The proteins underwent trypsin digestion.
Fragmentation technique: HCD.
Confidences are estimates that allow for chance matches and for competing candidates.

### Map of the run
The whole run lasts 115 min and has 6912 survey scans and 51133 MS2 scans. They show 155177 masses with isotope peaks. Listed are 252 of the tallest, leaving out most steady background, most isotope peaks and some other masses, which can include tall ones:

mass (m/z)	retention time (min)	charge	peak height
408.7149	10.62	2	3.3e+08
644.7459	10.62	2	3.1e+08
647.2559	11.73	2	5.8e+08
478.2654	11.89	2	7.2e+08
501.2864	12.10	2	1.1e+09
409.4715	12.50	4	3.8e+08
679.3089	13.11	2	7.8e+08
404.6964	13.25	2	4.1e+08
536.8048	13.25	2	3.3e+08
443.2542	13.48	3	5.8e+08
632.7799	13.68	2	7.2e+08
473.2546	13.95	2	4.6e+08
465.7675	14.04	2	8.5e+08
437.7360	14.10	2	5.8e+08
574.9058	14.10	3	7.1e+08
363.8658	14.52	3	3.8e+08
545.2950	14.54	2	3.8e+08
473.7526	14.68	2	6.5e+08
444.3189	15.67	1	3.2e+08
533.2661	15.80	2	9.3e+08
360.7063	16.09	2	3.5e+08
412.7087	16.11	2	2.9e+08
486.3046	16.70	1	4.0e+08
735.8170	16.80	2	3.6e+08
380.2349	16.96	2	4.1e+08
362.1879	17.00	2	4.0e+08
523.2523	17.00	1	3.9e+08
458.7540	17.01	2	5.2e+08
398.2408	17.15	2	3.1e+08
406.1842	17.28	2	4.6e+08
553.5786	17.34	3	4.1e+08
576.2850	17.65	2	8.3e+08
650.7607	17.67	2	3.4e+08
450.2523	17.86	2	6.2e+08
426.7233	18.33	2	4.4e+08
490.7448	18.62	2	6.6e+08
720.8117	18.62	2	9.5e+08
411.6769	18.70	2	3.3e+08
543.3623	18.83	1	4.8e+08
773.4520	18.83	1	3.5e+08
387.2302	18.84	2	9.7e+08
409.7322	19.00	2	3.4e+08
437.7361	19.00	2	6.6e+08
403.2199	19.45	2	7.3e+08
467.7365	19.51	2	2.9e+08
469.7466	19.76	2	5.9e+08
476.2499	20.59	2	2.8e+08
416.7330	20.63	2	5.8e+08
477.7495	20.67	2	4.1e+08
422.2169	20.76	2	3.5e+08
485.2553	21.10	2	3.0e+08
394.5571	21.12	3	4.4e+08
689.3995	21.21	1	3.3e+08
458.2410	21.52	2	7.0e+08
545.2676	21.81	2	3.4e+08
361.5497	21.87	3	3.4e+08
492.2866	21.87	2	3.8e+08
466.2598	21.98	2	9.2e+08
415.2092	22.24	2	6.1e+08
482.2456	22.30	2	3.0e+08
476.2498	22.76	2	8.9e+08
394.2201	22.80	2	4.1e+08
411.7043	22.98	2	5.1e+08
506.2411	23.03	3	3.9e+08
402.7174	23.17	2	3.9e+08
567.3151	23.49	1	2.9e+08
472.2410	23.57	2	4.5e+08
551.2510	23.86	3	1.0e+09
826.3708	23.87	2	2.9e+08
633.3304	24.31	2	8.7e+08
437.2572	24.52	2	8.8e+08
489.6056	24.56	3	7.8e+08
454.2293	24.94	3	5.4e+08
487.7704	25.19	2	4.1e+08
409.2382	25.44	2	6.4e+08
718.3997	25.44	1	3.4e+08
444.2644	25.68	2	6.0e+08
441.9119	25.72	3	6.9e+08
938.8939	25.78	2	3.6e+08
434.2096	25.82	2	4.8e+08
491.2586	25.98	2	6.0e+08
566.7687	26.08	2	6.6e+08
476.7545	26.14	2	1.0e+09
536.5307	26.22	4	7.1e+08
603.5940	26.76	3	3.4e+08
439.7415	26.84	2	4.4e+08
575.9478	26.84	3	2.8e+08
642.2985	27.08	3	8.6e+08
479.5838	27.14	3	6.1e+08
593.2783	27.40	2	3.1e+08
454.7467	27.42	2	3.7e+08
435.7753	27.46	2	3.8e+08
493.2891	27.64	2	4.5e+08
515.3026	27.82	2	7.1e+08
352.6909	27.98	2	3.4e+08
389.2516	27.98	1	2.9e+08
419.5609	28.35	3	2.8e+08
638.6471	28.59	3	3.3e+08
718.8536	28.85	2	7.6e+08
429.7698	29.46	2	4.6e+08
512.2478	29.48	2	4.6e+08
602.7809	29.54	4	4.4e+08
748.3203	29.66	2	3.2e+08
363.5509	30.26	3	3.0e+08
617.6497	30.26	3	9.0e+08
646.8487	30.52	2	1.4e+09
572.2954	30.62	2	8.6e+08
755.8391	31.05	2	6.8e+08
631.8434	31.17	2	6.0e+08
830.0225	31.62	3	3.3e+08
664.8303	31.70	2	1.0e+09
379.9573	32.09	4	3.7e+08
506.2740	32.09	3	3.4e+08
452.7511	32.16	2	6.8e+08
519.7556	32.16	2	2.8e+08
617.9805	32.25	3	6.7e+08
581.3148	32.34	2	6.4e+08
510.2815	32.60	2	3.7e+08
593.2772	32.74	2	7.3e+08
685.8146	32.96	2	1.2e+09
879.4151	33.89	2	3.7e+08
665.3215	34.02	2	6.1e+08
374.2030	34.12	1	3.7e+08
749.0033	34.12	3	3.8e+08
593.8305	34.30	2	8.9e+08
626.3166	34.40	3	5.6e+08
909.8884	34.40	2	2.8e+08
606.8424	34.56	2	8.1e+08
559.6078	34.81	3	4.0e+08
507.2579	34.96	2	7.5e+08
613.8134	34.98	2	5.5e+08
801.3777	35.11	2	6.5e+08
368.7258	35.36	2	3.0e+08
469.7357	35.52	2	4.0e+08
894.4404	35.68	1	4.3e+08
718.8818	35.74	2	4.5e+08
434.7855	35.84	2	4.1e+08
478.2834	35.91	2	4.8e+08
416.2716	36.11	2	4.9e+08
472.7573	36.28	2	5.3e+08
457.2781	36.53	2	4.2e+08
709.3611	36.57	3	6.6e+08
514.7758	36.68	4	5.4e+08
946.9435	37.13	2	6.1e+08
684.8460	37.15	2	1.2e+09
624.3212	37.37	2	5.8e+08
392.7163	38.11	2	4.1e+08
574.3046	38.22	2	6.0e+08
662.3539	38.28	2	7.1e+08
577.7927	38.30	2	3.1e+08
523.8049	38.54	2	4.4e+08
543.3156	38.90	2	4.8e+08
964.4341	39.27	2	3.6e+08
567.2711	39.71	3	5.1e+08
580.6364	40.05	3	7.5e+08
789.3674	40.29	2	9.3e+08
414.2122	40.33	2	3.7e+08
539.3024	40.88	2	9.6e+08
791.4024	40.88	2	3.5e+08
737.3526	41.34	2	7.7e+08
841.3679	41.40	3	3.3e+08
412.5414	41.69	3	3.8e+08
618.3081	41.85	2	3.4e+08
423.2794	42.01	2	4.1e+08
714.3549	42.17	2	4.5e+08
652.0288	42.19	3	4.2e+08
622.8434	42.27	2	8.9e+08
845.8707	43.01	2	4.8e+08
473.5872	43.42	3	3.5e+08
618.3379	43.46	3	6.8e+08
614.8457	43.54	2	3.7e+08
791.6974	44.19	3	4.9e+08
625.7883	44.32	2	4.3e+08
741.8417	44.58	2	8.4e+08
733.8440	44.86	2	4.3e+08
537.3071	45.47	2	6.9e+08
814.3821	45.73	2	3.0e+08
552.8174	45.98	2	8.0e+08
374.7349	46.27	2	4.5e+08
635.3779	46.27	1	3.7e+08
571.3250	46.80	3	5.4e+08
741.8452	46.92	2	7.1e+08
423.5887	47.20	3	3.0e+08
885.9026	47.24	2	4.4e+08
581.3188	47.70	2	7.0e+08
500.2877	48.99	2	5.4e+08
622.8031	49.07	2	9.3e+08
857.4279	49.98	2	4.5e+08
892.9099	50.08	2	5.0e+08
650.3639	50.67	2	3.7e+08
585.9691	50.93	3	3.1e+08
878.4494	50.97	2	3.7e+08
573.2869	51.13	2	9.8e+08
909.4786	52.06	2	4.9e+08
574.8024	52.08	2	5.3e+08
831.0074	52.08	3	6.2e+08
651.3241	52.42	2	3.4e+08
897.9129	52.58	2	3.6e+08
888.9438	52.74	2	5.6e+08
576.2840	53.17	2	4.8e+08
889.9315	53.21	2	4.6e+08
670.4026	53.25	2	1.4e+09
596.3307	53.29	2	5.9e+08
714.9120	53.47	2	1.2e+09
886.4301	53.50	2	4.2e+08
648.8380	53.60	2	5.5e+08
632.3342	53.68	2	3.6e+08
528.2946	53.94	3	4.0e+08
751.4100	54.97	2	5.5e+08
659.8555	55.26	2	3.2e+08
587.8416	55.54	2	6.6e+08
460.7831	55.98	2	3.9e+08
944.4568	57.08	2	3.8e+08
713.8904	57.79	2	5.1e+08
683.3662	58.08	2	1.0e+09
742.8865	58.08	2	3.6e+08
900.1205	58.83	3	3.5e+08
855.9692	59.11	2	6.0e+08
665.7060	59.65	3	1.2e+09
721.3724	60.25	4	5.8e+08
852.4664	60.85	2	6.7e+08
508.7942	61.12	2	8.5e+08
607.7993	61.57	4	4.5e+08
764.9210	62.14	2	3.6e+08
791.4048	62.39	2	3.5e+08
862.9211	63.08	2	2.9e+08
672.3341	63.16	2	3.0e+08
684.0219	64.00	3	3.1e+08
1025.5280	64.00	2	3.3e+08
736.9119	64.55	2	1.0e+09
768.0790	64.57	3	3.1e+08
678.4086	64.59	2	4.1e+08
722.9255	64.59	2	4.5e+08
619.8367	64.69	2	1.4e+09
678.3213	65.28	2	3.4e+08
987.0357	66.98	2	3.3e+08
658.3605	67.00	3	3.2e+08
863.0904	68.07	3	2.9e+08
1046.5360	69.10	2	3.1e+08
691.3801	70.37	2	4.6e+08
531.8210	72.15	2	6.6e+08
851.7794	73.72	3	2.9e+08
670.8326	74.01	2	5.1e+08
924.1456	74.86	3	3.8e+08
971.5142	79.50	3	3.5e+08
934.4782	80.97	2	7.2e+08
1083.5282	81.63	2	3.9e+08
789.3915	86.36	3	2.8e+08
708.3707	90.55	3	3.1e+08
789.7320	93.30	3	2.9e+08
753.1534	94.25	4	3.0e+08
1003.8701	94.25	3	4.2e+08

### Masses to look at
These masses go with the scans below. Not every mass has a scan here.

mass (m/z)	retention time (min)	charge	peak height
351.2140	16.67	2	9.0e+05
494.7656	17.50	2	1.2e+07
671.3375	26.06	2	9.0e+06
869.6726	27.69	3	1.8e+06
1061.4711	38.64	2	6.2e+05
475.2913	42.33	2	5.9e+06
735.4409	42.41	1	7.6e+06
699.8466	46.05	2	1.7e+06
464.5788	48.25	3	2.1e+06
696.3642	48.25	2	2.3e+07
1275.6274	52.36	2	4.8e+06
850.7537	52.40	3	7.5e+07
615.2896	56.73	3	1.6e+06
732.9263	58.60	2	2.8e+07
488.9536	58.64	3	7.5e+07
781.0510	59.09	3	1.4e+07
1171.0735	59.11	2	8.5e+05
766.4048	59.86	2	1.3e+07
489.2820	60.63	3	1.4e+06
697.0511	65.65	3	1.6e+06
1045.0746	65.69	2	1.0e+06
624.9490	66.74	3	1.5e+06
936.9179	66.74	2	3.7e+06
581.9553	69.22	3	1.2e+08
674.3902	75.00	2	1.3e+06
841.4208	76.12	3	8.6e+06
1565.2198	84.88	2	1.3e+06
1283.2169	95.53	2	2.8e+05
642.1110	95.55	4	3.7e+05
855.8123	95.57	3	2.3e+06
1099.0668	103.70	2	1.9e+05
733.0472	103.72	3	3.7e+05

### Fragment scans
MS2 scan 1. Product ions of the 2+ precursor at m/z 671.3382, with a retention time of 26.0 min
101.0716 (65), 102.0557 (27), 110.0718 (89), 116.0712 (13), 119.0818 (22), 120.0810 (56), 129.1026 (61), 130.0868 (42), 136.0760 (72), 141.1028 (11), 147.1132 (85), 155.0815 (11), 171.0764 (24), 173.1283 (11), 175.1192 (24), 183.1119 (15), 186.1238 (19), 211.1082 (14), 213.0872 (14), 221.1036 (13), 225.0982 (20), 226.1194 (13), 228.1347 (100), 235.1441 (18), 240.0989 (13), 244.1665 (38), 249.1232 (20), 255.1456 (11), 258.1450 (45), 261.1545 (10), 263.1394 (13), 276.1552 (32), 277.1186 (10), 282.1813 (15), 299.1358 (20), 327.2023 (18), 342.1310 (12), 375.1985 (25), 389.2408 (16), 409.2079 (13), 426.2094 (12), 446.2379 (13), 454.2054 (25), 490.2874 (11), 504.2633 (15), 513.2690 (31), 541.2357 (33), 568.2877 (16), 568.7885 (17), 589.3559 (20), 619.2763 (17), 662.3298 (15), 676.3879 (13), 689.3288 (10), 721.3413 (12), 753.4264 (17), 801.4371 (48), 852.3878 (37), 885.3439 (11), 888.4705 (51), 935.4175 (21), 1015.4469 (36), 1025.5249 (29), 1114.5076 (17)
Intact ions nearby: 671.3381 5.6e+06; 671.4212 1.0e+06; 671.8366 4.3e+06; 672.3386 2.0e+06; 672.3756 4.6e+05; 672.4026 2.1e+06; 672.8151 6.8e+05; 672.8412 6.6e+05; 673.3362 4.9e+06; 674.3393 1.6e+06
Marked peaks: 147.11 = y1 +K, 276.16 = y2 +E, 389.24 = y3 +L, 490.29 = y4 +T, 589.36 = y5 +V, 801.44 = y7 +PD, 888.47 = y8 +S, 1025.52 = y9 +H, 513.27 = y9^2+, 454.21 = b4, 541.24 = b5 +S, 852.39 = b8 +PDV, 129.10 = y1-H2O, 130.09 = y1-NH3, 258.15 = y2-H2O, 504.26 = y9-H2O^2+, 568.29 = y10-H2O^2+, 568.79 = y10-NH3^2+, 171.08 = b2-H2O, 299.14 = b3-H2O, 935.42 = b9-H2O, 426.21 = a4, 662.33 = p-H2O^2+, 213.09 = internal-PD, 225.10 = internal-HS, 101.07 = immonium Q, 102.06 = immonium E, 110.07 = immonium H
Suggested sequence: STQHSPDVTLEK (very strong, 99%)

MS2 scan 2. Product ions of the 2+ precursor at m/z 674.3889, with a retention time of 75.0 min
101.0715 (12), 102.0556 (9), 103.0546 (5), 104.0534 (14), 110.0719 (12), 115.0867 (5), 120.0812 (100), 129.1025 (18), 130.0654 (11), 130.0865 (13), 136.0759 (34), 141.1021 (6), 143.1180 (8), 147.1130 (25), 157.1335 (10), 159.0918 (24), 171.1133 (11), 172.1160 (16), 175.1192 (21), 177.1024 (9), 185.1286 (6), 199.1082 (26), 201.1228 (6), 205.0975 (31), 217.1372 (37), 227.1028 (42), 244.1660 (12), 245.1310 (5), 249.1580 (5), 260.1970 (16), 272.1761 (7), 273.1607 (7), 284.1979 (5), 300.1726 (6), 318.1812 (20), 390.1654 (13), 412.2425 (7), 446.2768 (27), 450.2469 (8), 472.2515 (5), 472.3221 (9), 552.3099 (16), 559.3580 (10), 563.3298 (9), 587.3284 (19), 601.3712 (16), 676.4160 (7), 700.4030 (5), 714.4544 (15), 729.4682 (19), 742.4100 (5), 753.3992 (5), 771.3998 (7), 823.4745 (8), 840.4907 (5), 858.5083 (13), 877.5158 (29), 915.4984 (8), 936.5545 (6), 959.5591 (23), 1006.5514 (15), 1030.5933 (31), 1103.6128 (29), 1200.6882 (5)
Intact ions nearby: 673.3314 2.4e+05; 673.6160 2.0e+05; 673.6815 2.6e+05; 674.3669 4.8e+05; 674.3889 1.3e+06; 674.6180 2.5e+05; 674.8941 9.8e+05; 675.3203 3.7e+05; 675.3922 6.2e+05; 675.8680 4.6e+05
Marked peaks: 147.11 = y1 +K, 260.20 = y2 +L, 446.28 = y3 +W, 559.36 = y4 +L, 729.47 = y6 +GL, 858.51 = y7 +E, 959.56 = y8 +T, 1030.59 = y9 +A, 1200.69 = y11 +GI, 205.10 = b2 +FG, 318.18 = b3 +I, 129.10 = y1-H2O, 130.09 = y1-NH3, 840.49 = y7-H2O, 300.17 = b3-H2O, 472.25 = b5-H2O, 771.40 = b8-H2O, 177.10 = a2, 143.12 = internal-GI-CO, 157.13 = internal-IA-CO, 171.11 = internal-GI, 185.13 = internal-IA, 284.20 = internal-GLL, 102.06 = immonium E, 120.08 = immonium F, 159.09 = immonium W
Suggested sequence: FGIATEGLLWLK (very strong, 99%)

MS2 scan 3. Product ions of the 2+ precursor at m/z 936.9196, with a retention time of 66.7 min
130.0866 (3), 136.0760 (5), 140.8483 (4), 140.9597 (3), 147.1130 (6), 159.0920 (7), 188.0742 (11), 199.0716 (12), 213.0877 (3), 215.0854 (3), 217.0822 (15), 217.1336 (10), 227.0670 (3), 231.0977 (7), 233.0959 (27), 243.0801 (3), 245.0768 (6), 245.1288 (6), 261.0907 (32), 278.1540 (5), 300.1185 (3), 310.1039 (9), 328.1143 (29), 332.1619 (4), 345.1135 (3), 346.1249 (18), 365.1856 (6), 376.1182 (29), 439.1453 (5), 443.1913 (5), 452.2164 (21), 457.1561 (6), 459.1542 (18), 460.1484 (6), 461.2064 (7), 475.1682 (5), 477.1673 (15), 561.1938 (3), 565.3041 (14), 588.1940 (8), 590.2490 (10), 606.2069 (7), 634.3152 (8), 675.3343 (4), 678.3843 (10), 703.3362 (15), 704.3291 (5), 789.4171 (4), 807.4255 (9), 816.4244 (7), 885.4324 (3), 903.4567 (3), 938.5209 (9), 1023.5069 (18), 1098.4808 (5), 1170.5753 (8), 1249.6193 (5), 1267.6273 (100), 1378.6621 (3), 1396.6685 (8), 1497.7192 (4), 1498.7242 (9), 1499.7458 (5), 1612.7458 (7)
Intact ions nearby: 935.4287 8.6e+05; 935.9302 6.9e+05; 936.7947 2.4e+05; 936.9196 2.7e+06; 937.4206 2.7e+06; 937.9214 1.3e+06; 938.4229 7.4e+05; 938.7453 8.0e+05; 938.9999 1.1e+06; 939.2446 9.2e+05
Marked peaks: 147.11 = y1 +K, 278.15 = y2 +M, 365.19 = y3 +S, 452.22 = y4 +S, 565.30 = y5 +L, 678.38 = y6 +L, 807.43 = y7 +E, 1023.51 = y9 +SE, 1170.58 = y10 +F, 1267.63 = y11 +P, 634.32 = y11^2+, 1396.67 = y12 +E, 1497.72 = y13 +T, 1612.75 = y14 +D, 261.09 = b2 +ME, 376.12 = b3 +D, 477.17 = b4 +T, 606.21 = b5 +E, 130.09 = y1-NH3, 789.42 = y7-H2O, 1249.62 = y11-H2O, 1378.66 = y12-H2O, 243.08 = b2-H2O, 459.15 = b4-H2O, 588.19 = b5-H2O, 233.10 = a2, 199.07 = internal-DT-H2O, 213.09 = internal-TE-H2O, 217.08 = internal-DT, 217.13 = internal-PF-CO, 227.07 = internal-ED-H2O, 231.10 = internal-TE, 245.08 = internal-ED, 245.13 = internal-PF, 328.11 = internal-EDT-H2O, 332.16 = internal-PFS, 346.12 = internal-EDT, 461.21 = internal-EPFS, 475.17 = internal-EDTE, 590.25 = internal-PFSEE, 703.34 = internal-PFSEEL
Suggested sequence: MEDTEPFSEELLSSMK (very strong, 99%)

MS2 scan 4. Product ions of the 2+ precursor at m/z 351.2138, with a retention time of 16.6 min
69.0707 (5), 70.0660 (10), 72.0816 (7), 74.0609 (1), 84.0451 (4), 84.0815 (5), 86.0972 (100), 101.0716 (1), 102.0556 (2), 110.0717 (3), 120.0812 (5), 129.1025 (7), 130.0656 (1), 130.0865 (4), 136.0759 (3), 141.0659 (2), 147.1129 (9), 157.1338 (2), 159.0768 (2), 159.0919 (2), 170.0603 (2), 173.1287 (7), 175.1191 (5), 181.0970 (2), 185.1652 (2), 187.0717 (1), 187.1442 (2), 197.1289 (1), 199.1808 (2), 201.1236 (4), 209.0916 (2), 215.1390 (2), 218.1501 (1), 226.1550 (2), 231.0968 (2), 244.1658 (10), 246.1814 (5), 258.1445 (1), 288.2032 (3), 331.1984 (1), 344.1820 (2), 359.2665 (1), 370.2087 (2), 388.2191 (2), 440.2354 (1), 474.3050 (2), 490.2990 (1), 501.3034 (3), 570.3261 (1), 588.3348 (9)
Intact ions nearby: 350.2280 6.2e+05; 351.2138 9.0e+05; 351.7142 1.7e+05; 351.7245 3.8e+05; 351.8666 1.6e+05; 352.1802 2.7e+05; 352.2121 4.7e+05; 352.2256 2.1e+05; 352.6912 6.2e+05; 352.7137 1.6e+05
Marked peaks: 147.11 = y1 +K, 244.17 = y2 +P, 331.20 = y3 +S, 388.22 = y4 +G, 501.30 = y5 +L, 588.33 = y6 +S, 201.12 = b2 +IS, 129.10 = y1-H2O, 130.09 = y1-NH3, 226.16 = y2-H2O, 370.21 = y4-H2O, 570.33 = y6-H2O, 173.13 = a2, 258.14 = internal-SLG, 70.07 = immonium P, 84.08 = immonium K-NH3, 86.10 = immonium L/I
Suggested sequence: ISLGSPK (strong, 90%) / LSLGSPK (very weak, 10%)
I/L variants: identical fragment masses.

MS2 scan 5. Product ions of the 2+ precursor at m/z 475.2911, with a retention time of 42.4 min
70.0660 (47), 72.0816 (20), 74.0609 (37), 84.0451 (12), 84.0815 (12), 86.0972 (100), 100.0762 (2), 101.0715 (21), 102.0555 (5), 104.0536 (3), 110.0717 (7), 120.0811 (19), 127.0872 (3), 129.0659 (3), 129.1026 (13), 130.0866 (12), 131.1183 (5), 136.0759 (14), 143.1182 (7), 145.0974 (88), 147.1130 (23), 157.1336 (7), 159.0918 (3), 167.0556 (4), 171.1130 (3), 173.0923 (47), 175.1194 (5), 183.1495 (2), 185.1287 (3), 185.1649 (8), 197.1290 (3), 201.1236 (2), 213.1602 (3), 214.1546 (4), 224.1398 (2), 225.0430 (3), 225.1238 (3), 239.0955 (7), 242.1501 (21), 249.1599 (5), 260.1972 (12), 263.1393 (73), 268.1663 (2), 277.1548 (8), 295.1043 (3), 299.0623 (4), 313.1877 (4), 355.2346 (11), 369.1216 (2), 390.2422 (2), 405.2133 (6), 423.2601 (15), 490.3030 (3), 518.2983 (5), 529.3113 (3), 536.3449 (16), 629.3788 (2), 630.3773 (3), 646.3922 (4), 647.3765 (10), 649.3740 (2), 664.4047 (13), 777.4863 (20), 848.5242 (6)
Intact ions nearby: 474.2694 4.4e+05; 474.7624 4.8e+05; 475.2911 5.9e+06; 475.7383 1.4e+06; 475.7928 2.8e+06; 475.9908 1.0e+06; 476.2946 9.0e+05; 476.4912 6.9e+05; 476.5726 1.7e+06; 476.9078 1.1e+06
Marked peaks: 147.11 = y1 +K, 260.20 = y2 +L, 423.26 = y3 +Y, 536.34 = y4 +L, 664.40 = y5 +Q, 777.49 = y6 +L, 848.52 = y7 +A, 173.09 = b2 +TA, 129.10 = y1-H2O, 130.09 = y1-NH3, 647.38 = y5-NH3, 268.17 = b3-H2O, 74.06 = a1, 145.10 = a2, 157.13 = internal-AL-CO, 185.13 = internal-AL, 214.15 = internal-LQ-CO, 242.15 = internal-LQ, 249.16 = internal-LY-CO, 277.15 = internal-LY, 313.19 = internal-ALQ, 355.23 = internal-LQL, 390.24 = internal-LYL, 405.21 = internal-QLY, 518.30 = internal-LQLY, 84.05 = immonium Q-NH3, 84.08 = immonium K-NH3, 86.10 = immonium L/I, 101.07 = immonium Q, 136.08 = immonium Y
Suggested sequence: TALQLYLK (very strong, 99%)

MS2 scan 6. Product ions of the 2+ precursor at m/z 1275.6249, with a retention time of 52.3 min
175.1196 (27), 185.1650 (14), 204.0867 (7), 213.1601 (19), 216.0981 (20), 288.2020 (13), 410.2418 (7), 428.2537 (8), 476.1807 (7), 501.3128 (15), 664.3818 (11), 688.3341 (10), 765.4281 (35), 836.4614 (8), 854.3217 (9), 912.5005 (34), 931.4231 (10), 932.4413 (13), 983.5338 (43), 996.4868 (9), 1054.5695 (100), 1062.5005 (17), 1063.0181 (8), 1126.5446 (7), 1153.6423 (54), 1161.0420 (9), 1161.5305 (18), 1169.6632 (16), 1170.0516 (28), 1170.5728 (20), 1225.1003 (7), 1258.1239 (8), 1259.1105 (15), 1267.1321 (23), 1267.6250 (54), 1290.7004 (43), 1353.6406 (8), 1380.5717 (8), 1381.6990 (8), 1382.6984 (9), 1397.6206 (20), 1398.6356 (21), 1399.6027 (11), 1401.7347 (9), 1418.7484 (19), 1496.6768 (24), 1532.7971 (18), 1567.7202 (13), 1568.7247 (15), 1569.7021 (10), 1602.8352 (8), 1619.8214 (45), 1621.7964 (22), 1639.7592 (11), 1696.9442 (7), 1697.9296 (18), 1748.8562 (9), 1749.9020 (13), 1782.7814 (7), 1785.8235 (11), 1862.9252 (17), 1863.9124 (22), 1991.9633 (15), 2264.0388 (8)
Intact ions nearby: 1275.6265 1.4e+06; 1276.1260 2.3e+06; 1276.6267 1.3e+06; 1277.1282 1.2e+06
Marked peaks: 175.12 = y1 +R, 288.20 = y2 +L, 501.31 = y4 +NV, 664.38 = y5 +Y, 765.43 = y6 +T, 912.50 = y7 +F, 983.53 = y8 +A, 1054.57 = y9 +A, 1153.64 = y10 +V, 1290.70 = y11 +H, 1418.75 = y12 +Q, 1532.80 = y13 +N, 1619.82 = y14 +S, 1748.86 = y15 +E, 1862.93 = y16 +N, 1991.96 = y17 +E, 996.49 = y17^2+, 213.16 = b2 +IV, 428.25 = b4 +SQ, 688.33 = b6 +ME, 931.42 = b8 +NE, 1397.62 = b12, 1496.68 = b13 +V, 1567.72 = b14 +A, 1785.82 = b16 +AF, 1401.73 = y12-NH3, 1161.04 = y20-NH3^2+, 410.24 = b4-H2O, 1380.57 = b12-NH3, 185.17 = a2, 1267.13 = p-NH3^2+, 216.10 = internal-SQ, 476.18 = internal-SQME, 1267.63 = p-NH3^2+ M+1, 1398.64 = b12 M+1, 1568.72 = b14 M+1
Suggested sequence: IVSQMENESNQHVAAFTYNVLR (very strong, 99%)

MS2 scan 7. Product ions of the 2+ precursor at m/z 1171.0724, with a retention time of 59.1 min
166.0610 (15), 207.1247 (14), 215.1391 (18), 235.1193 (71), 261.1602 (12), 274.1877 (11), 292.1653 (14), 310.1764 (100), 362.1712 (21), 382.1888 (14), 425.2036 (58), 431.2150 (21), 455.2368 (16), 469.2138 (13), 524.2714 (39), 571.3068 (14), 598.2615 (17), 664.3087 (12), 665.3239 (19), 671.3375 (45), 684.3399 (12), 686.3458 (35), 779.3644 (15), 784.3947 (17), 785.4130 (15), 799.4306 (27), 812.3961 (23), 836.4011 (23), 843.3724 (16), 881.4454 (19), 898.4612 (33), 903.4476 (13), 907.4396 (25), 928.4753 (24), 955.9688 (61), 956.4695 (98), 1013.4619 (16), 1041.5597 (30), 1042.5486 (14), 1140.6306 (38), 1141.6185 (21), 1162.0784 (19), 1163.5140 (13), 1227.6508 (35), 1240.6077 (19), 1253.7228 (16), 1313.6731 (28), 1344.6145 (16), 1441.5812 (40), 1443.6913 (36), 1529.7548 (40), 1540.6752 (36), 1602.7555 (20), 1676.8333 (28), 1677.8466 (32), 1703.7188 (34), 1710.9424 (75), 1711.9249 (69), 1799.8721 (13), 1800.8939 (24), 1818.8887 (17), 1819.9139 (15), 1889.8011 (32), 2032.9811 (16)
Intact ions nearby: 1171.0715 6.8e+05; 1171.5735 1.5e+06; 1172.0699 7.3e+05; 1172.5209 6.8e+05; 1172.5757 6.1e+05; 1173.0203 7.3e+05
Marked peaks: 310.18 = y2 +YK, 425.20 = y3 +D, 524.27 = y4 +V, 671.34 = y5 +F, 898.46 = y7 +NL, 1313.67 = y12, 1529.75 = y14 +SE, 1676.83 = y15 +F, 907.44 = y16^2+ +H, 955.97 = y17^2+ +P, 215.14 = b2 +LT, 431.22 = b4 +TD, 665.32 = b6 +PH, 812.40 = b7 +F, 1344.61 = b13, 1443.69 = b14 +V, 779.36 = b15^2+ +N, 292.17 = y2-H2O, 881.45 = y7-NH3, 1540.68 = b15-NH3, 1799.87 = b17-H2O, 784.39 = a7, 1162.08 = p-H2O^2+, 362.17 = internal-FVD, 382.19 = internal-PHF, 598.26 = internal-PHFSE, 956.47 = y17^2+ M+1, 1677.85 = y15 M+1
Suggested sequence: LTTDPHFSESGTAVNLFVDYK (very strong, 99%)

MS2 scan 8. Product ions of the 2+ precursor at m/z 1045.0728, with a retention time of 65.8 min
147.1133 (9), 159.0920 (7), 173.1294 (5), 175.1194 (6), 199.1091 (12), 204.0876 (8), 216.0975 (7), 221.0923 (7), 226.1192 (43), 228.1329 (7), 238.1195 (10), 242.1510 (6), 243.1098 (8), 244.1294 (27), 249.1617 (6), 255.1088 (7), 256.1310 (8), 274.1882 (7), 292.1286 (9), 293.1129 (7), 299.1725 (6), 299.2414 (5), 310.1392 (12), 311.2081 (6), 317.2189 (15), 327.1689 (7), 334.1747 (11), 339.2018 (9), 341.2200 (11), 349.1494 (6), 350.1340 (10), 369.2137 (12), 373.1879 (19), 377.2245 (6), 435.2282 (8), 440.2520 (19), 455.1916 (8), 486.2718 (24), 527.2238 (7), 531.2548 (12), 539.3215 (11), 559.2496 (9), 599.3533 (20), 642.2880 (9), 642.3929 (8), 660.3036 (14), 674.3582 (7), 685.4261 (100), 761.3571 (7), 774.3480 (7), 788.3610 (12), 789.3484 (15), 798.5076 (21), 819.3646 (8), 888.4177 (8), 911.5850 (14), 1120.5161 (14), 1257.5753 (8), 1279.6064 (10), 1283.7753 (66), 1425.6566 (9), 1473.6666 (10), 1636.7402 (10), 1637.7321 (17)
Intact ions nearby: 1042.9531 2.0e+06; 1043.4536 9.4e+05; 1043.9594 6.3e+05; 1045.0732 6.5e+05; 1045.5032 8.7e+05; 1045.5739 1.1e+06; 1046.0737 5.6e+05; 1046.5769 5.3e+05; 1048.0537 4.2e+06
Marked peaks: 147.11 = y1 +K, 317.22 = y3 +AV, 685.43 = y7, 798.51 = y8 +I, 911.59 = y9 +I, 1283.78 = y12 +PQF, 642.39 = y12^2+, 334.17 = b3 +LGY, 559.25 = b6-NH3, 660.30 = b7-NH3, 788.36 = b8-H2O, 789.35 = b8-NH3, 238.12 = internal-PSA-H2O, 243.11 = internal-AGN, 256.13 = internal-PSA, 292.13 = internal-GYA, 349.15 = internal-GYAG, 369.21 = internal-IPSA, 373.19 = internal-PQF, 440.25 = internal-PSAIA, 486.27 = internal-PQFI, 539.32 = internal-PSAIAV, 599.35 = internal-PQFII
Suggested sequence: LGYAGNTEPQFIIPSAIAVK (strong, 90%)

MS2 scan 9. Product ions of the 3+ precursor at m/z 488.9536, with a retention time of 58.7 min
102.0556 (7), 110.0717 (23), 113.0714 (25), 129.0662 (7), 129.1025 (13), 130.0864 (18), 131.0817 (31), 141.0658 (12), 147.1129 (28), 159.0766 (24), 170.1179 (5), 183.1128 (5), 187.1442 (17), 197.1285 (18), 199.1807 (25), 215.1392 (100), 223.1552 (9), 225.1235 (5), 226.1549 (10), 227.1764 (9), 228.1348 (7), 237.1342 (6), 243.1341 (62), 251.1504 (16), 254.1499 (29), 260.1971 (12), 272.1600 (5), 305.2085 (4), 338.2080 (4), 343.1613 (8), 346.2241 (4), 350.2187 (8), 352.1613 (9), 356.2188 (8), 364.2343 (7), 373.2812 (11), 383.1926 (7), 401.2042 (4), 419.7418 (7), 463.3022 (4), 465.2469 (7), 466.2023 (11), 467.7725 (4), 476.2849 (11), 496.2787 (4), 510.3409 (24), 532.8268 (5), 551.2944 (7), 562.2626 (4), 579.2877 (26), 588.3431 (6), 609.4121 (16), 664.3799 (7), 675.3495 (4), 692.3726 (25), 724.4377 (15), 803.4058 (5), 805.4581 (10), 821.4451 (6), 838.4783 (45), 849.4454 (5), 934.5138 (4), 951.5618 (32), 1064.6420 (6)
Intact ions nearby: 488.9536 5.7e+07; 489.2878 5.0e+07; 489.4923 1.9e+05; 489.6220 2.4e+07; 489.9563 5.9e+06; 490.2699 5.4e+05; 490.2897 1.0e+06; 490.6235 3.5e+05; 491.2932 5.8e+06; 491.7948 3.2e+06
Marked peaks: 147.11 = y1 +K, 260.20 = y2 +I, 373.28 = y3 +L, 187.14 = y3^2+, 510.34 = y4 +H, 609.41 = y5 +V, 305.21 = y5^2+, 724.44 = y6 +D, 838.48 = y7 +N, 419.74 = y7^2+, 951.56 = y8 +L, 476.28 = y8^2+, 1064.64 = y9 +I, 532.83 = y9^2+, 159.08 = b2 +GT, 272.16 = b3 +I, 401.20 = b4 +E, 129.10 = y1-H2O, 130.09 = y1-NH3, 821.45 = y7-NH3, 467.77 = y8-NH3^2+, 588.34 = y10-H2O^2+, 141.07 = b2-H2O, 254.15 = b3-H2O, 383.19 = b4-H2O, 496.28 = b5-H2O, 131.08 = a2, 197.13 = internal-TI-H2O, 199.18 = internal-IL-CO, 215.14 = internal-TI, 223.16 = internal-HL-CO, 225.12 = internal-IE-H2O, 227.18 = internal-IL, 228.13 = internal-LN, 237.13 = internal-VH, 243.13 = internal-IE, 251.15 = internal-HL, 338.21 = internal-IEI-H2O, 343.16 = internal-LND, 350.22 = internal-VHL, 352.16 = internal-DVH, 356.22 = internal-IEI, 364.23 = internal-HLI, 463.30 = internal-VHLI, 465.25 = internal-DVHL, 466.20 = internal-NDVH, 102.06 = immonium E, 110.07 = immonium H
Suggested sequence: GTIEILNDVHLIK (very strong, 99%)

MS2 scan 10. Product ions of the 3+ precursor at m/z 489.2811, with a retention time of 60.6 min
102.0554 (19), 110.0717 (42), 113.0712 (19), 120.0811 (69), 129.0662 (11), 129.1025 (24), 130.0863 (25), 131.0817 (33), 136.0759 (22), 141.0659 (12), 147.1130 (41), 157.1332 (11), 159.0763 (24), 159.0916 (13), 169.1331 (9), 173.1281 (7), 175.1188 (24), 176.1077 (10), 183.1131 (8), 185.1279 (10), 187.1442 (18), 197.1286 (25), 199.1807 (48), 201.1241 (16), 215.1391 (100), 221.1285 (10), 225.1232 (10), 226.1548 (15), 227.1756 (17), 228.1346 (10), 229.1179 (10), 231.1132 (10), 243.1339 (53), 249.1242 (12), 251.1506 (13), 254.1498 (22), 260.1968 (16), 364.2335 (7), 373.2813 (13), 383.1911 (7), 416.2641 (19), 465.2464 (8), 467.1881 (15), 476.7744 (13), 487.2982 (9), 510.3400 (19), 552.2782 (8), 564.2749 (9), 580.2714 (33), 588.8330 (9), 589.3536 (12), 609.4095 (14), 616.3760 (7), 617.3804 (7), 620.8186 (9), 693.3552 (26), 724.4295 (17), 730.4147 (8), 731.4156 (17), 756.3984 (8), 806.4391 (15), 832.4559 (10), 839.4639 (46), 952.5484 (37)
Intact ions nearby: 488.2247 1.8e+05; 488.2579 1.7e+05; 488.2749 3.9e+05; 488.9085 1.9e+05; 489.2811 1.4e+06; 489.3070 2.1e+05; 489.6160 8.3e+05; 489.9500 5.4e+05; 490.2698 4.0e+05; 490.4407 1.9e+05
Against scan 9, this peptide measures about 0.98 Da heavier. Recurring here: that scan's b2, y1, y2, y3, y3^2+, y4, y5 and y6. Moved by the same mass, divided by the ion's charge: scan 9's y7 to 839.46, y8 to 952.55, y8^2+ to 476.77.
Marked peaks: 147.11 = y1 +K, 260.20 = y2 +I, 373.28 = y3 +L, 187.14 = y3^2+, 510.34 = y4 +H, 609.41 = y5 +V, 724.43 = y6 +D, 839.46 = y7 +N[Deamidated], 952.55 = y8 +L, 476.77 = y8^2+, 159.08 = b2 +GT, 129.10 = y1-H2O, 130.09 = y1-NH3, 588.83 = y10-H2O^2+, 141.07 = b2-H2O, 254.15 = b3-H2O, 383.19 = b4-H2O, 131.08 = a2, 364.23 = internal-HLI, 465.25 = internal-DVHL, 467.19 = internal-N[Deamidated]DVH, 102.06 = immonium E, 110.07 = immonium H
Suggested sequence: GTIEILN[Deamidated]DVHLIK (very strong, 99%)

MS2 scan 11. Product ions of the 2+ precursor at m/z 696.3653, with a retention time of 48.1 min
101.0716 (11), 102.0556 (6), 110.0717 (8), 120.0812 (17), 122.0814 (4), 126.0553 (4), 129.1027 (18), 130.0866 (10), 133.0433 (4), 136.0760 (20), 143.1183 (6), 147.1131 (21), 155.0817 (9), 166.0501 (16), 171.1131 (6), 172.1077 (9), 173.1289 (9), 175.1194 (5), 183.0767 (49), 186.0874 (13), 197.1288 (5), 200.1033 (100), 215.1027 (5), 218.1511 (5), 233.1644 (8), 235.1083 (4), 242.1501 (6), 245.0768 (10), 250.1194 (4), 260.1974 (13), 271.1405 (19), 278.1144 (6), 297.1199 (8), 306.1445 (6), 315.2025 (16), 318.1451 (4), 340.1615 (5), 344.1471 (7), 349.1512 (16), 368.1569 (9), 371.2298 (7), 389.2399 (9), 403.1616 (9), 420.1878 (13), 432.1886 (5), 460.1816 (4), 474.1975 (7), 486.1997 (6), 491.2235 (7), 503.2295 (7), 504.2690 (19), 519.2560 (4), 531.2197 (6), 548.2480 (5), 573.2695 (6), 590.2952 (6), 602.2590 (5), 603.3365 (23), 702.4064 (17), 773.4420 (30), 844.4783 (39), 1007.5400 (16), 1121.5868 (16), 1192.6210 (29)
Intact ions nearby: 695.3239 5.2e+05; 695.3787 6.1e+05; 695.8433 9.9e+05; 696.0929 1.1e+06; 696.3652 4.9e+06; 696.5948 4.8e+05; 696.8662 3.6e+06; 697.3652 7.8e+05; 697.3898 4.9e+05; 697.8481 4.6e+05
Marked peaks: 147.11 = y1 +K, 260.20 = y2 +L, 389.24 = y3 +E, 504.27 = y4 +D, 603.34 = y5 +V, 702.41 = y6 +V, 773.44 = y7 +A, 844.48 = y8 +A, 1007.54 = y9 +Y, 1121.59 = y10 +N, 1192.62 = y11 +A, 200.10 = b2 +AQ, 271.14 = b3 +A, 548.25 = b5 +NY, 129.10 = y1-H2O, 130.09 = y1-NH3, 371.23 = y3-H2O, 183.08 = b2-NH3, 368.16 = b4-NH3, 531.22 = b5-NH3, 602.26 = b6-NH3, 172.11 = a2, 143.12 = internal-AV-CO, 171.11 = internal-AV, 186.09 = internal-AN, 215.10 = internal-VD, 235.11 = internal-YA, 242.15 = internal-AAV, 245.08 = internal-DE, 250.12 = internal-NY-CO, 278.11 = internal-NY, 306.14 = internal-YAA, 344.15 = internal-VDE, 349.15 = internal-ANY, 420.19 = internal-ANYA, 101.07 = immonium Q, 102.06 = immonium E, 136.08 = immonium Y
Suggested sequence: AQANYAAVVDELK (very strong, 99%)

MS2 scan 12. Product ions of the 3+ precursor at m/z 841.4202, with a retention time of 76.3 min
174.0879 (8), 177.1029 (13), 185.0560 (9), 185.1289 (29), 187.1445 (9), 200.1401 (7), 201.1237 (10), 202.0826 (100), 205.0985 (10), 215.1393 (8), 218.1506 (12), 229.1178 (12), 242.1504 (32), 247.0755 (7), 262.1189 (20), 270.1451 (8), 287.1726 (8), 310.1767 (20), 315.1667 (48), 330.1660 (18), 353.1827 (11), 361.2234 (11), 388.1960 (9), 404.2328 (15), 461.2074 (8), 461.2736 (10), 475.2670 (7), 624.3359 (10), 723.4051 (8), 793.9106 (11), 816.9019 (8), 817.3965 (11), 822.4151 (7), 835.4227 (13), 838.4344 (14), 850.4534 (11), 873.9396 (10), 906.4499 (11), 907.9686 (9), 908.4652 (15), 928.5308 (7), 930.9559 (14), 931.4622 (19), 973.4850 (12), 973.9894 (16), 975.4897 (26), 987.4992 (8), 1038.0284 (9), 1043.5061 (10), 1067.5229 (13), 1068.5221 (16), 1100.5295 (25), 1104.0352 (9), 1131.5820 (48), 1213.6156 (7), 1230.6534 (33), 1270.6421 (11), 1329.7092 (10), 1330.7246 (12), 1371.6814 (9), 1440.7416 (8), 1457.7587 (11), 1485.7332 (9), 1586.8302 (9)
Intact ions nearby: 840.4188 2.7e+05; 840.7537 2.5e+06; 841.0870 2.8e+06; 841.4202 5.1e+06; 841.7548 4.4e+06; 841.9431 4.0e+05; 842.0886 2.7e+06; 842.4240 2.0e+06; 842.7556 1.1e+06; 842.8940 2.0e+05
Marked peaks: 310.18 = y2 +YK, 624.34 = y5 +SNI, 723.41 = y6 +V, 838.43 = y7 +D, 975.49 = y8 +H, 1131.58 = y10 +GV, 1230.65 = y11 +V, 1329.71 = y12 +V, 1457.76 = y13 +Q, 1586.83 = y14 +E, 793.91 = y14^2+, 850.45 = y15^2+ +L, 907.97 = y16^2+ +D, 973.49 = y17^2+ +M, 1067.52 = y19^2+ +GM, 185.13 = b2 +IA, 242.15 = b3 +G, 1213.62 = y11-NH3, 1440.74 = y13-NH3, 835.42 = p-H2O^3+, 262.12 = internal-GFG, 315.17 = internal-SNI, 908.47 = y16^2+ M+1, 973.99 = y17^2+ M+1
Suggested sequence: IAGFGMMDLEQVVGVHDVSNIYK (very strong, 99%)

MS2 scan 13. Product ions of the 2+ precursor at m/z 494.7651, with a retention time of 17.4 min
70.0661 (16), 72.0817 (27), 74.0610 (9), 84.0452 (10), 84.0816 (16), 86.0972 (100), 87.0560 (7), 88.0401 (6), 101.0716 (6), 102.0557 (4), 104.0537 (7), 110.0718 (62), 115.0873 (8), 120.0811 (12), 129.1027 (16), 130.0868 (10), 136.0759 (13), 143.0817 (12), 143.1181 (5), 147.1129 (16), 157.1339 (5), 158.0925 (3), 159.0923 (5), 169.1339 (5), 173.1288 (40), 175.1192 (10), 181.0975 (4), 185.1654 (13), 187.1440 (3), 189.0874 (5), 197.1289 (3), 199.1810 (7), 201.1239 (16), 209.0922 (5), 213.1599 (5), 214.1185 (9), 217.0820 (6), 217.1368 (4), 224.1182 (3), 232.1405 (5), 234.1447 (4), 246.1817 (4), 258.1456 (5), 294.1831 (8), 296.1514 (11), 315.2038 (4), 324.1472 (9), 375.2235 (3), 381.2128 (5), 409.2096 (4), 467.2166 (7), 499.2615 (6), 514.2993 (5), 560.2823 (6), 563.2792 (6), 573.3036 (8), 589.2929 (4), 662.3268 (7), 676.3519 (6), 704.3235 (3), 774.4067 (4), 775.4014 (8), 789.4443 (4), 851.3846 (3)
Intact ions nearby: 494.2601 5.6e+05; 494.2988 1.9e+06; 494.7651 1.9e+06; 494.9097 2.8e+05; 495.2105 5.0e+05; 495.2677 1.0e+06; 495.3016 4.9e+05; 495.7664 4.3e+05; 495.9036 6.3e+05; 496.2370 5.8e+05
Marked peaks: 147.11 = y1 +K, 499.26 = y5, 662.33 = y6 +Y, 143.08 = b2 +AA, 214.12 = b3 +A, 129.10 = y1-H2O, 130.09 = y1-NH3, 115.09 = a2, 84.08 = immonium K-NH3, 86.10 = immonium L/I, 110.07 = immonium H, 136.08 = immonium Y
Suggested sequence: AAALYSAGHK (moderate, 75%) / other (very weak, 25%)

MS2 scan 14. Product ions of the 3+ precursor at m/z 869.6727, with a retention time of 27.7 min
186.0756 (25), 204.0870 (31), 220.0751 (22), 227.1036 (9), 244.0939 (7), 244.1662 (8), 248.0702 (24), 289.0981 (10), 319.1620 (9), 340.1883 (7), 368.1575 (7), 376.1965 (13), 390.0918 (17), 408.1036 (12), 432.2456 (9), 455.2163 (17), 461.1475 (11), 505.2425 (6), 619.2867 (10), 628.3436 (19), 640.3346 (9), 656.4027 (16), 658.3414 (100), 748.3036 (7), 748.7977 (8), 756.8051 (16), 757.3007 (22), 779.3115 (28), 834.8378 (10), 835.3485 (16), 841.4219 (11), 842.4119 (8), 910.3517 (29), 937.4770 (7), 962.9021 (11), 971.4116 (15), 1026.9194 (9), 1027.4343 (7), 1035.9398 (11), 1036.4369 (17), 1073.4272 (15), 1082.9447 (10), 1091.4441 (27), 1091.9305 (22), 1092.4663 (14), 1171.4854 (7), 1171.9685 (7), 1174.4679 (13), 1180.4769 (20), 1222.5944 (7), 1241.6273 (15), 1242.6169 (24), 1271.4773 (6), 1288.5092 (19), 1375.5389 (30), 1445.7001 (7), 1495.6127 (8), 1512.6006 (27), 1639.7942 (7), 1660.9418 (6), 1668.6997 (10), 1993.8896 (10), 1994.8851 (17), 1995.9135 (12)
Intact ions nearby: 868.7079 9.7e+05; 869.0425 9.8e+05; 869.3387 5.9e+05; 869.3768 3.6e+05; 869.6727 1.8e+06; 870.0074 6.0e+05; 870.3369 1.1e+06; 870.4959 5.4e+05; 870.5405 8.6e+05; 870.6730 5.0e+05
Marked peaks: 376.20 = y3 +SNR, 505.24 = y4 +E, 619.29 = y5 +N, 779.31 = y6 +C[Carbamidomethyl], 910.35 = y7 +M, 1073.43 = y8 +Y, 1174.47 = y9 +T, 1288.51 = y10 +N, 1375.54 = y11 +S, 1512.60 = y12 +H, 756.81 = y12^2+, 1668.70 = y14 +GV, 834.84 = y14^2+, 971.41 = y16^2+ +C[Carbamidomethyl]L, 1035.94 = y17^2+ +E, 248.07 = b2 +C[Carbamidomethyl]S, 408.10 = b3 +C[Carbamidomethyl], 1271.48 = y10-NH3, 748.30 = y12-NH3^2+, 962.90 = y16-NH3^2+, 1026.92 = y17-H2O^2+, 1027.43 = y17-NH3^2+, 1091.44 = y18-NH3^2+, 1171.49 = y19-NH3^2+, 390.09 = b3-H2O, 220.08 = a2, 757.30 = y12^2+ M+1, 1036.44 = y17^2+ M+1
Suggested sequence: C[Carbamidomethyl]SC[Carbamidomethyl]QEC[Carbamidomethyl]LGVHSNTYMC[Carbamidomethyl]NESNR at M+1 (very strong, 98%)

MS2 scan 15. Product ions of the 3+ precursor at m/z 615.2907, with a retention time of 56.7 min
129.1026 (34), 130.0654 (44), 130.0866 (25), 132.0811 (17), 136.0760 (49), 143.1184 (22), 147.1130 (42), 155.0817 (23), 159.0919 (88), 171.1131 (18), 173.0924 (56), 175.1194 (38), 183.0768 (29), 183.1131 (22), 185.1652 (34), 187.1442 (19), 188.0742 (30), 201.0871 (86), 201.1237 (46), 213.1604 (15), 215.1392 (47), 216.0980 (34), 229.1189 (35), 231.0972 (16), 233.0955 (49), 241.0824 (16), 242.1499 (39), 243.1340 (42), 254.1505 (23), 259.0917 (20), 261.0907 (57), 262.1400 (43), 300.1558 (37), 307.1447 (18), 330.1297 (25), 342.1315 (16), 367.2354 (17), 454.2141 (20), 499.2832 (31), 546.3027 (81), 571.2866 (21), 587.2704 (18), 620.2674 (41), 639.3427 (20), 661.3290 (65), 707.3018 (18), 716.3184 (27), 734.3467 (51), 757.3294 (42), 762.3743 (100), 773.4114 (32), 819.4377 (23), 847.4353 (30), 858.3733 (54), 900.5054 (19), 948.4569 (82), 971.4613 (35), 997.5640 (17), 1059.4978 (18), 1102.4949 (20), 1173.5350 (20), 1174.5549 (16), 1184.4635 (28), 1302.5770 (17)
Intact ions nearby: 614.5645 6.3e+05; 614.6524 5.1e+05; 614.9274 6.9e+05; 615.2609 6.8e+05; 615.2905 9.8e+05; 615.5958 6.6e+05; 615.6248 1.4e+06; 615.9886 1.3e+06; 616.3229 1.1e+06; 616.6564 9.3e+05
Marked peaks: 147.11 = y1 +K, 262.14 = y2 +D, 620.27 = y5 +GWD, 757.33 = y6 +H, 858.37 = y7 +T, 971.46 = y8 +L, 1102.49 = y9 +M, 1173.54 = y10 +A, 587.27 = y10^2+, 1302.58 = y11 +E, 716.32 = y12^2+ +E, 201.09 = b2 +EA, 300.16 = b3 +V, 734.35 = b13^2+, 129.10 = y1-H2O, 130.09 = y1-NH3, 183.08 = b2-H2O, 173.09 = a2, 330.13 = internal-EEA, 159.09 = immonium W
Suggested sequence: EAVIEEAMLTHGWDDK (very strong, 99%)

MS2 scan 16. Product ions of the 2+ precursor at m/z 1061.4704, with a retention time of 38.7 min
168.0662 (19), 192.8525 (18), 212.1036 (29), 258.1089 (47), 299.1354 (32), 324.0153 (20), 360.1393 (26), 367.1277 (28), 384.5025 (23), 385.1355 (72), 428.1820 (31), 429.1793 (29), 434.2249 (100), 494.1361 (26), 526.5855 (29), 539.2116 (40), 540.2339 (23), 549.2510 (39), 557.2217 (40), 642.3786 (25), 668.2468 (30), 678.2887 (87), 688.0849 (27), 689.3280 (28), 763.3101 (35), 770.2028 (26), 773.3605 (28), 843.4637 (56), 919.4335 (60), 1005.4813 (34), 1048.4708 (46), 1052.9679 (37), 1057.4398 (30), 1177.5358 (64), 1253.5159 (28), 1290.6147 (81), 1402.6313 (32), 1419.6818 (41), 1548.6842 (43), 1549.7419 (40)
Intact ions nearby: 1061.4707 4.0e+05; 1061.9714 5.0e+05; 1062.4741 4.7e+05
Marked peaks: 434.22 = y4, 549.25 = y5 +D, 678.29 = y6 +E, 919.43 = y9 +GAI, 1048.47 = y10 +E, 1177.54 = y11 +E, 1290.61 = y12 +L, 1548.68 = y14 +EE, 258.11 = b2 +QE, 773.36 = y7-H2O, 1402.63 = y13-NH3, 385.14 = b4-NH3, 557.22 = b6-NH3, 1057.44 = b10-NH3, 1052.97 = p-NH3^2+, 360.14 = internal-TEE
Suggested sequence: QESGATEELEEGAIEDGTEK (strong, 90%)

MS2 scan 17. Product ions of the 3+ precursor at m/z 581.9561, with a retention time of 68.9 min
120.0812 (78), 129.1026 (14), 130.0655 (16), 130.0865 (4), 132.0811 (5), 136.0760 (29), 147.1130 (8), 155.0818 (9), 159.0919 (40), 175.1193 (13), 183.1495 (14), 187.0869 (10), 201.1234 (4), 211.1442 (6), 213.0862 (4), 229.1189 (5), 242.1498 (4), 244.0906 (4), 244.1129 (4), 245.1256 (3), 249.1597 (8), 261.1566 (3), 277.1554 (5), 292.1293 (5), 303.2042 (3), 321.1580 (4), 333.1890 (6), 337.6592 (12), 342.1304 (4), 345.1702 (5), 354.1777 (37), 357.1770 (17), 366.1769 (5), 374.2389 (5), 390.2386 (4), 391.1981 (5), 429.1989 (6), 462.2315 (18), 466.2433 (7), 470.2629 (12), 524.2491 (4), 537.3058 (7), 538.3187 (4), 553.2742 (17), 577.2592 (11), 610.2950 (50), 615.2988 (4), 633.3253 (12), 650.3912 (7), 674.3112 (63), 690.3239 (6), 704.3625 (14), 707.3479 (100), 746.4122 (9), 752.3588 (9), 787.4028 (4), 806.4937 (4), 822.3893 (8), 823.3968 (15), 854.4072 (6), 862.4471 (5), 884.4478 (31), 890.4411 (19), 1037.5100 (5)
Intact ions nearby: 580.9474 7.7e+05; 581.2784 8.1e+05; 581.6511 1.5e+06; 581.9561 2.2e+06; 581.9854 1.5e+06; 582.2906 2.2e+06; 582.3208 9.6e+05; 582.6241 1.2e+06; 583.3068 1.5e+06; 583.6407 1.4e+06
Marked peaks: 175.12 = y1 +R, 466.24 = y4 +GAY, 553.27 = y5 +S, 610.30 = y6 +G, 707.35 = y7 +P, 354.18 = y7^2+, 391.20 = b3 +KFD, 633.33 = b5 +LE, 704.36 = b6 +A, 890.44 = b7 +W, 1037.51 = b8 +F, 321.16 = y2-NH3, 690.32 = y7-NH3, 345.17 = y7-H2O^2+, 862.45 = a7, 155.08 = internal-PG, 292.13 = internal-GAY, 429.20 = internal-DLEA, 120.08 = immonium F, 136.08 = immonium Y, 159.09 = immonium W
Suggested sequence: KFDLEAWFPGSGAYR (very strong, 99%)
Probable second peptide in the scan: LDQLIYIPLPDEASR, charge 3, m/z 581.65; its peaks: 229.12 = b2, 333.19 = y3, 357.18 = b3, 462.23 = y4, 470.26 = b4, 577.26 = y5, 674.31 = y6, 746.41 = b6, 884.45 = y8

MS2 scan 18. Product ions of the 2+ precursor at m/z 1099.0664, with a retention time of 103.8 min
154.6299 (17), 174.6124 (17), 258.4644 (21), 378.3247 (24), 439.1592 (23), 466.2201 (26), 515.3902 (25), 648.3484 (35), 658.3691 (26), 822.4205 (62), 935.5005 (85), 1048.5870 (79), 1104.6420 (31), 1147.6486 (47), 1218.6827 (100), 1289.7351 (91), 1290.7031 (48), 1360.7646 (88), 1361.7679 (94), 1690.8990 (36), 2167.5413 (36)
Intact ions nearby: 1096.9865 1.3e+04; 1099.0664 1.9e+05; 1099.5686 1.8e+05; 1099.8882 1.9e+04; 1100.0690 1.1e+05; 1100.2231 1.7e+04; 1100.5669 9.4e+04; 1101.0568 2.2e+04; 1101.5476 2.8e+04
Marked peaks: 648.35 = y5, 822.42 = y7 +SS, 935.50 = y8 +L, 1048.59 = y9 +I, 1147.65 = y10 +V, 1218.68 = y11 +A, 1289.74 = y12 +A, 1360.76 = y13 +A, 1361.77 = y13 M+1
Suggested sequence: GSDTFDTLAAAVILSSLIC[Carbamidomethyl]SR (strong, 90%)

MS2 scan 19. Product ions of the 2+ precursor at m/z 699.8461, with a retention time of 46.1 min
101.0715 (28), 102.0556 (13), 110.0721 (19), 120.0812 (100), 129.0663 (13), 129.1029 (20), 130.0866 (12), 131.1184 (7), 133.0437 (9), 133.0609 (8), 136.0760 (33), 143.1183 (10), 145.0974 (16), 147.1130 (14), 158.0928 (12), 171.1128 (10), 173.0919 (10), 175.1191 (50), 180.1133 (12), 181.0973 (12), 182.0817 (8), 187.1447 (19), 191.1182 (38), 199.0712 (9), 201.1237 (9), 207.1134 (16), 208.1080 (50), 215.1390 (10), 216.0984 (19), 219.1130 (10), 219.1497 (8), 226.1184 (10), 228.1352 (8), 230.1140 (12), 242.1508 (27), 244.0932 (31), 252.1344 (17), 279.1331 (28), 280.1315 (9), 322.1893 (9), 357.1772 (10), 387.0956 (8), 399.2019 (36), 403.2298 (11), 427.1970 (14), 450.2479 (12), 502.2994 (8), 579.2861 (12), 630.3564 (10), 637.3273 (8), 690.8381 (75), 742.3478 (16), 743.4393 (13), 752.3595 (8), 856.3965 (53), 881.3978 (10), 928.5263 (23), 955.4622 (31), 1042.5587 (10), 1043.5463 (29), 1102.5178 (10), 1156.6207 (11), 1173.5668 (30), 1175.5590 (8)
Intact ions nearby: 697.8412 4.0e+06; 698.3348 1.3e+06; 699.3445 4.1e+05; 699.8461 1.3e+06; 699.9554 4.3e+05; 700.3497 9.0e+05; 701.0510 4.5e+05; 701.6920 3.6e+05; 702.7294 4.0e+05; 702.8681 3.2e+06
Marked peaks: 175.12 = y1 +R, 322.19 = y2 +F, 450.25 = y3 +Q, 579.29 = y4 +E, 742.35 = y5 +Y, 856.40 = y6 +N, 955.46 = y7 +V, 1102.52 = y8 +F, 1173.57 = y9 +A, 226.12 = b2 +QP, 158.09 = y1-NH3, 208.11 = b2-H2O, 280.13 = b3-NH3, 427.20 = b4-NH3, 101.07 = a1, 690.84 = p-H2O^2+, 191.12 = internal-AF-CO, 219.11 = internal-AF, 102.06 = immonium E, 120.08 = immonium F, 136.08 = immonium Y
Suggested sequence: QPAFVNYEQFR (very strong, 99%)

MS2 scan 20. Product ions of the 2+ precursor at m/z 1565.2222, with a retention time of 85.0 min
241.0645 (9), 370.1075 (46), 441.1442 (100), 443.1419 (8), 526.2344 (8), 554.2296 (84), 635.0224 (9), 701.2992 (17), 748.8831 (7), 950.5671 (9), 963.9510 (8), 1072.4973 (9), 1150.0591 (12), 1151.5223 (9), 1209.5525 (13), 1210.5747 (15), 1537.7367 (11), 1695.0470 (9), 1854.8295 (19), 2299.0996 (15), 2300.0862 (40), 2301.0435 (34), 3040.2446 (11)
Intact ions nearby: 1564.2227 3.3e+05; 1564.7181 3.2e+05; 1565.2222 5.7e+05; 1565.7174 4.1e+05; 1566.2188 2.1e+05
Marked peaks: nothing assigned
Suggested sequence: unassigned

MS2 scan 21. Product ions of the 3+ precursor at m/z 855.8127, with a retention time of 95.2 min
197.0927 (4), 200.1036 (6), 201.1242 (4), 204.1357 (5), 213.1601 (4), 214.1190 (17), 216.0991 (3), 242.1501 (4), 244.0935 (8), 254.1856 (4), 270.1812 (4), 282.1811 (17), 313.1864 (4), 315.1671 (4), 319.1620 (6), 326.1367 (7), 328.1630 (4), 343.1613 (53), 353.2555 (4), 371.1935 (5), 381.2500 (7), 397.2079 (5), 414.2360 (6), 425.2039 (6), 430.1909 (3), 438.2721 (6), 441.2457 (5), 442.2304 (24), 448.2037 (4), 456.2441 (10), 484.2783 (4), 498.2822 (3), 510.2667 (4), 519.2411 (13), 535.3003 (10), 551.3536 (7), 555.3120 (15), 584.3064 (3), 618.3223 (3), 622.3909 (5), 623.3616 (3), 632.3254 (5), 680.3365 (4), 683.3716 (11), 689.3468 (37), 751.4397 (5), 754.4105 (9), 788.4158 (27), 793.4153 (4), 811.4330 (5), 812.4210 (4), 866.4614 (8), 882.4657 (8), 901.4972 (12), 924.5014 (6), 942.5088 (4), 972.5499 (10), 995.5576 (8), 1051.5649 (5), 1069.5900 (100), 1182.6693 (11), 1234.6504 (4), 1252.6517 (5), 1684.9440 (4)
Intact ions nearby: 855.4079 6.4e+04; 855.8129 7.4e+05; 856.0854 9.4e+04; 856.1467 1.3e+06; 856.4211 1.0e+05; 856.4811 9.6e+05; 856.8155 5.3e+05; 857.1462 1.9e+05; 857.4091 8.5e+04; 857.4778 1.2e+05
Marked peaks: 204.14 = y2 +GK, 319.16 = y3 +D, 448.20 = y4 +E, 519.24 = y5 +A, 632.33 = y6 +L, 689.35 = y7 +G, 788.42 = y8 +V, 901.50 = y9 +I, 1069.59 = y11 +PA, 535.30 = y11^2+, 1182.67 = y12 +L, 214.12 = b2 +VN, 343.16 = b3 +E, 442.23 = b4 +V, 555.31 = b5 +I, 683.37 = b7 +GA, 754.41 = b8 +A, 882.47 = b9 +Q, 995.56 = b10 +L, 430.19 = y4-H2O, 197.09 = b2-NH3, 326.14 = b3-NH3, 425.20 = b4-NH3, 1252.65 = b13-H2O, 315.17 = a3, 414.24 = a4, 200.10 = internal-AQ, 201.12 = internal-LS, 213.16 = internal-VI, 216.10 = internal-NE-CO, 242.15 = internal-QL, 244.09 = internal-NE, 270.18 = internal-VIG, 282.18 = internal-LPA, 313.19 = internal-AQL, 328.16 = internal-GAAQ, 371.19 = internal-GLAE, 381.25 = internal-PAIV, 438.27 = internal-PAIVG, 456.24 = internal-NEVI, 551.35 = internal-PAIVGL
Suggested sequence: VNEVIGAAQLSTSLLPAIVGLAEDGK (very strong, 99%)

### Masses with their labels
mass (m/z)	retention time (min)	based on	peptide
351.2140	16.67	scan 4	ISLGSPK
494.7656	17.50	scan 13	AAALYSAGHK (uncertain)
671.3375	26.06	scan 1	STQHSPDVTLEK
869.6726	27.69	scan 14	C[Carbamidomethyl]SC[Carbamidomethyl]QEC[Carbamidomethyl]LGVHSNTYMC[Carbamidomethyl]NESNR at M+1
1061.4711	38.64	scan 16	QESGATEELEEGAIEDGTEK
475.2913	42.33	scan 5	TALQLYLK
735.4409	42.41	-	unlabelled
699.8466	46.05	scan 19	QPAFVNYEQFR
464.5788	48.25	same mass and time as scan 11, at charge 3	AQANYAAVVDELK
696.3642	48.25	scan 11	AQANYAAVVDELK
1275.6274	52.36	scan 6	IVSQMENESNQHVAAFTYNVLR
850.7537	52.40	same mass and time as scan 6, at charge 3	IVSQMENESNQHVAAFTYNVLR
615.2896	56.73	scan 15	EAVIEEAMLTHGWDDK
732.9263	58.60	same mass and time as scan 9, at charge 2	GTIEILNDVHLIK
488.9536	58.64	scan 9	GTIEILNDVHLIK
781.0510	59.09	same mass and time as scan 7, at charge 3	LTTDPHFSESGTAVNLFVDYK
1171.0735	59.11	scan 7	LTTDPHFSESGTAVNLFVDYK
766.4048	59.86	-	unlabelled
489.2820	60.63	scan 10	GTIEILN[Deamidated]DVHLIK
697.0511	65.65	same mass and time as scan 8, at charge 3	LGYAGNTEPQFIIPSAIAVK
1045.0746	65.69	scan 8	LGYAGNTEPQFIIPSAIAVK
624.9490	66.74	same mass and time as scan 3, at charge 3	MEDTEPFSEELLSSMK
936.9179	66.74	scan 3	MEDTEPFSEELLSSMK
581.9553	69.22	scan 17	KFDLEAWFPGSGAYR
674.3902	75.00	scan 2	FGIATEGLLWLK
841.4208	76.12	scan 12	IAGFGMMDLEQVVGVHDVSNIYK
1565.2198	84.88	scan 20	unlabelled
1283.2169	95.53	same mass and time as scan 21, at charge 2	VNEVIGAAQLSTSLLPAIVGLAEDGK
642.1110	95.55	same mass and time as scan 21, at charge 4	VNEVIGAAQLSTSLLPAIVGLAEDGK
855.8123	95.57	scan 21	VNEVIGAAQLSTSLLPAIVGLAEDGK
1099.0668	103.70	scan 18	GSDTFDTLAAAVILSSLIC[Carbamidomethyl]SR
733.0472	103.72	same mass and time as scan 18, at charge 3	GSDTFDTLAAAVILSSLIC[Carbamidomethyl]SR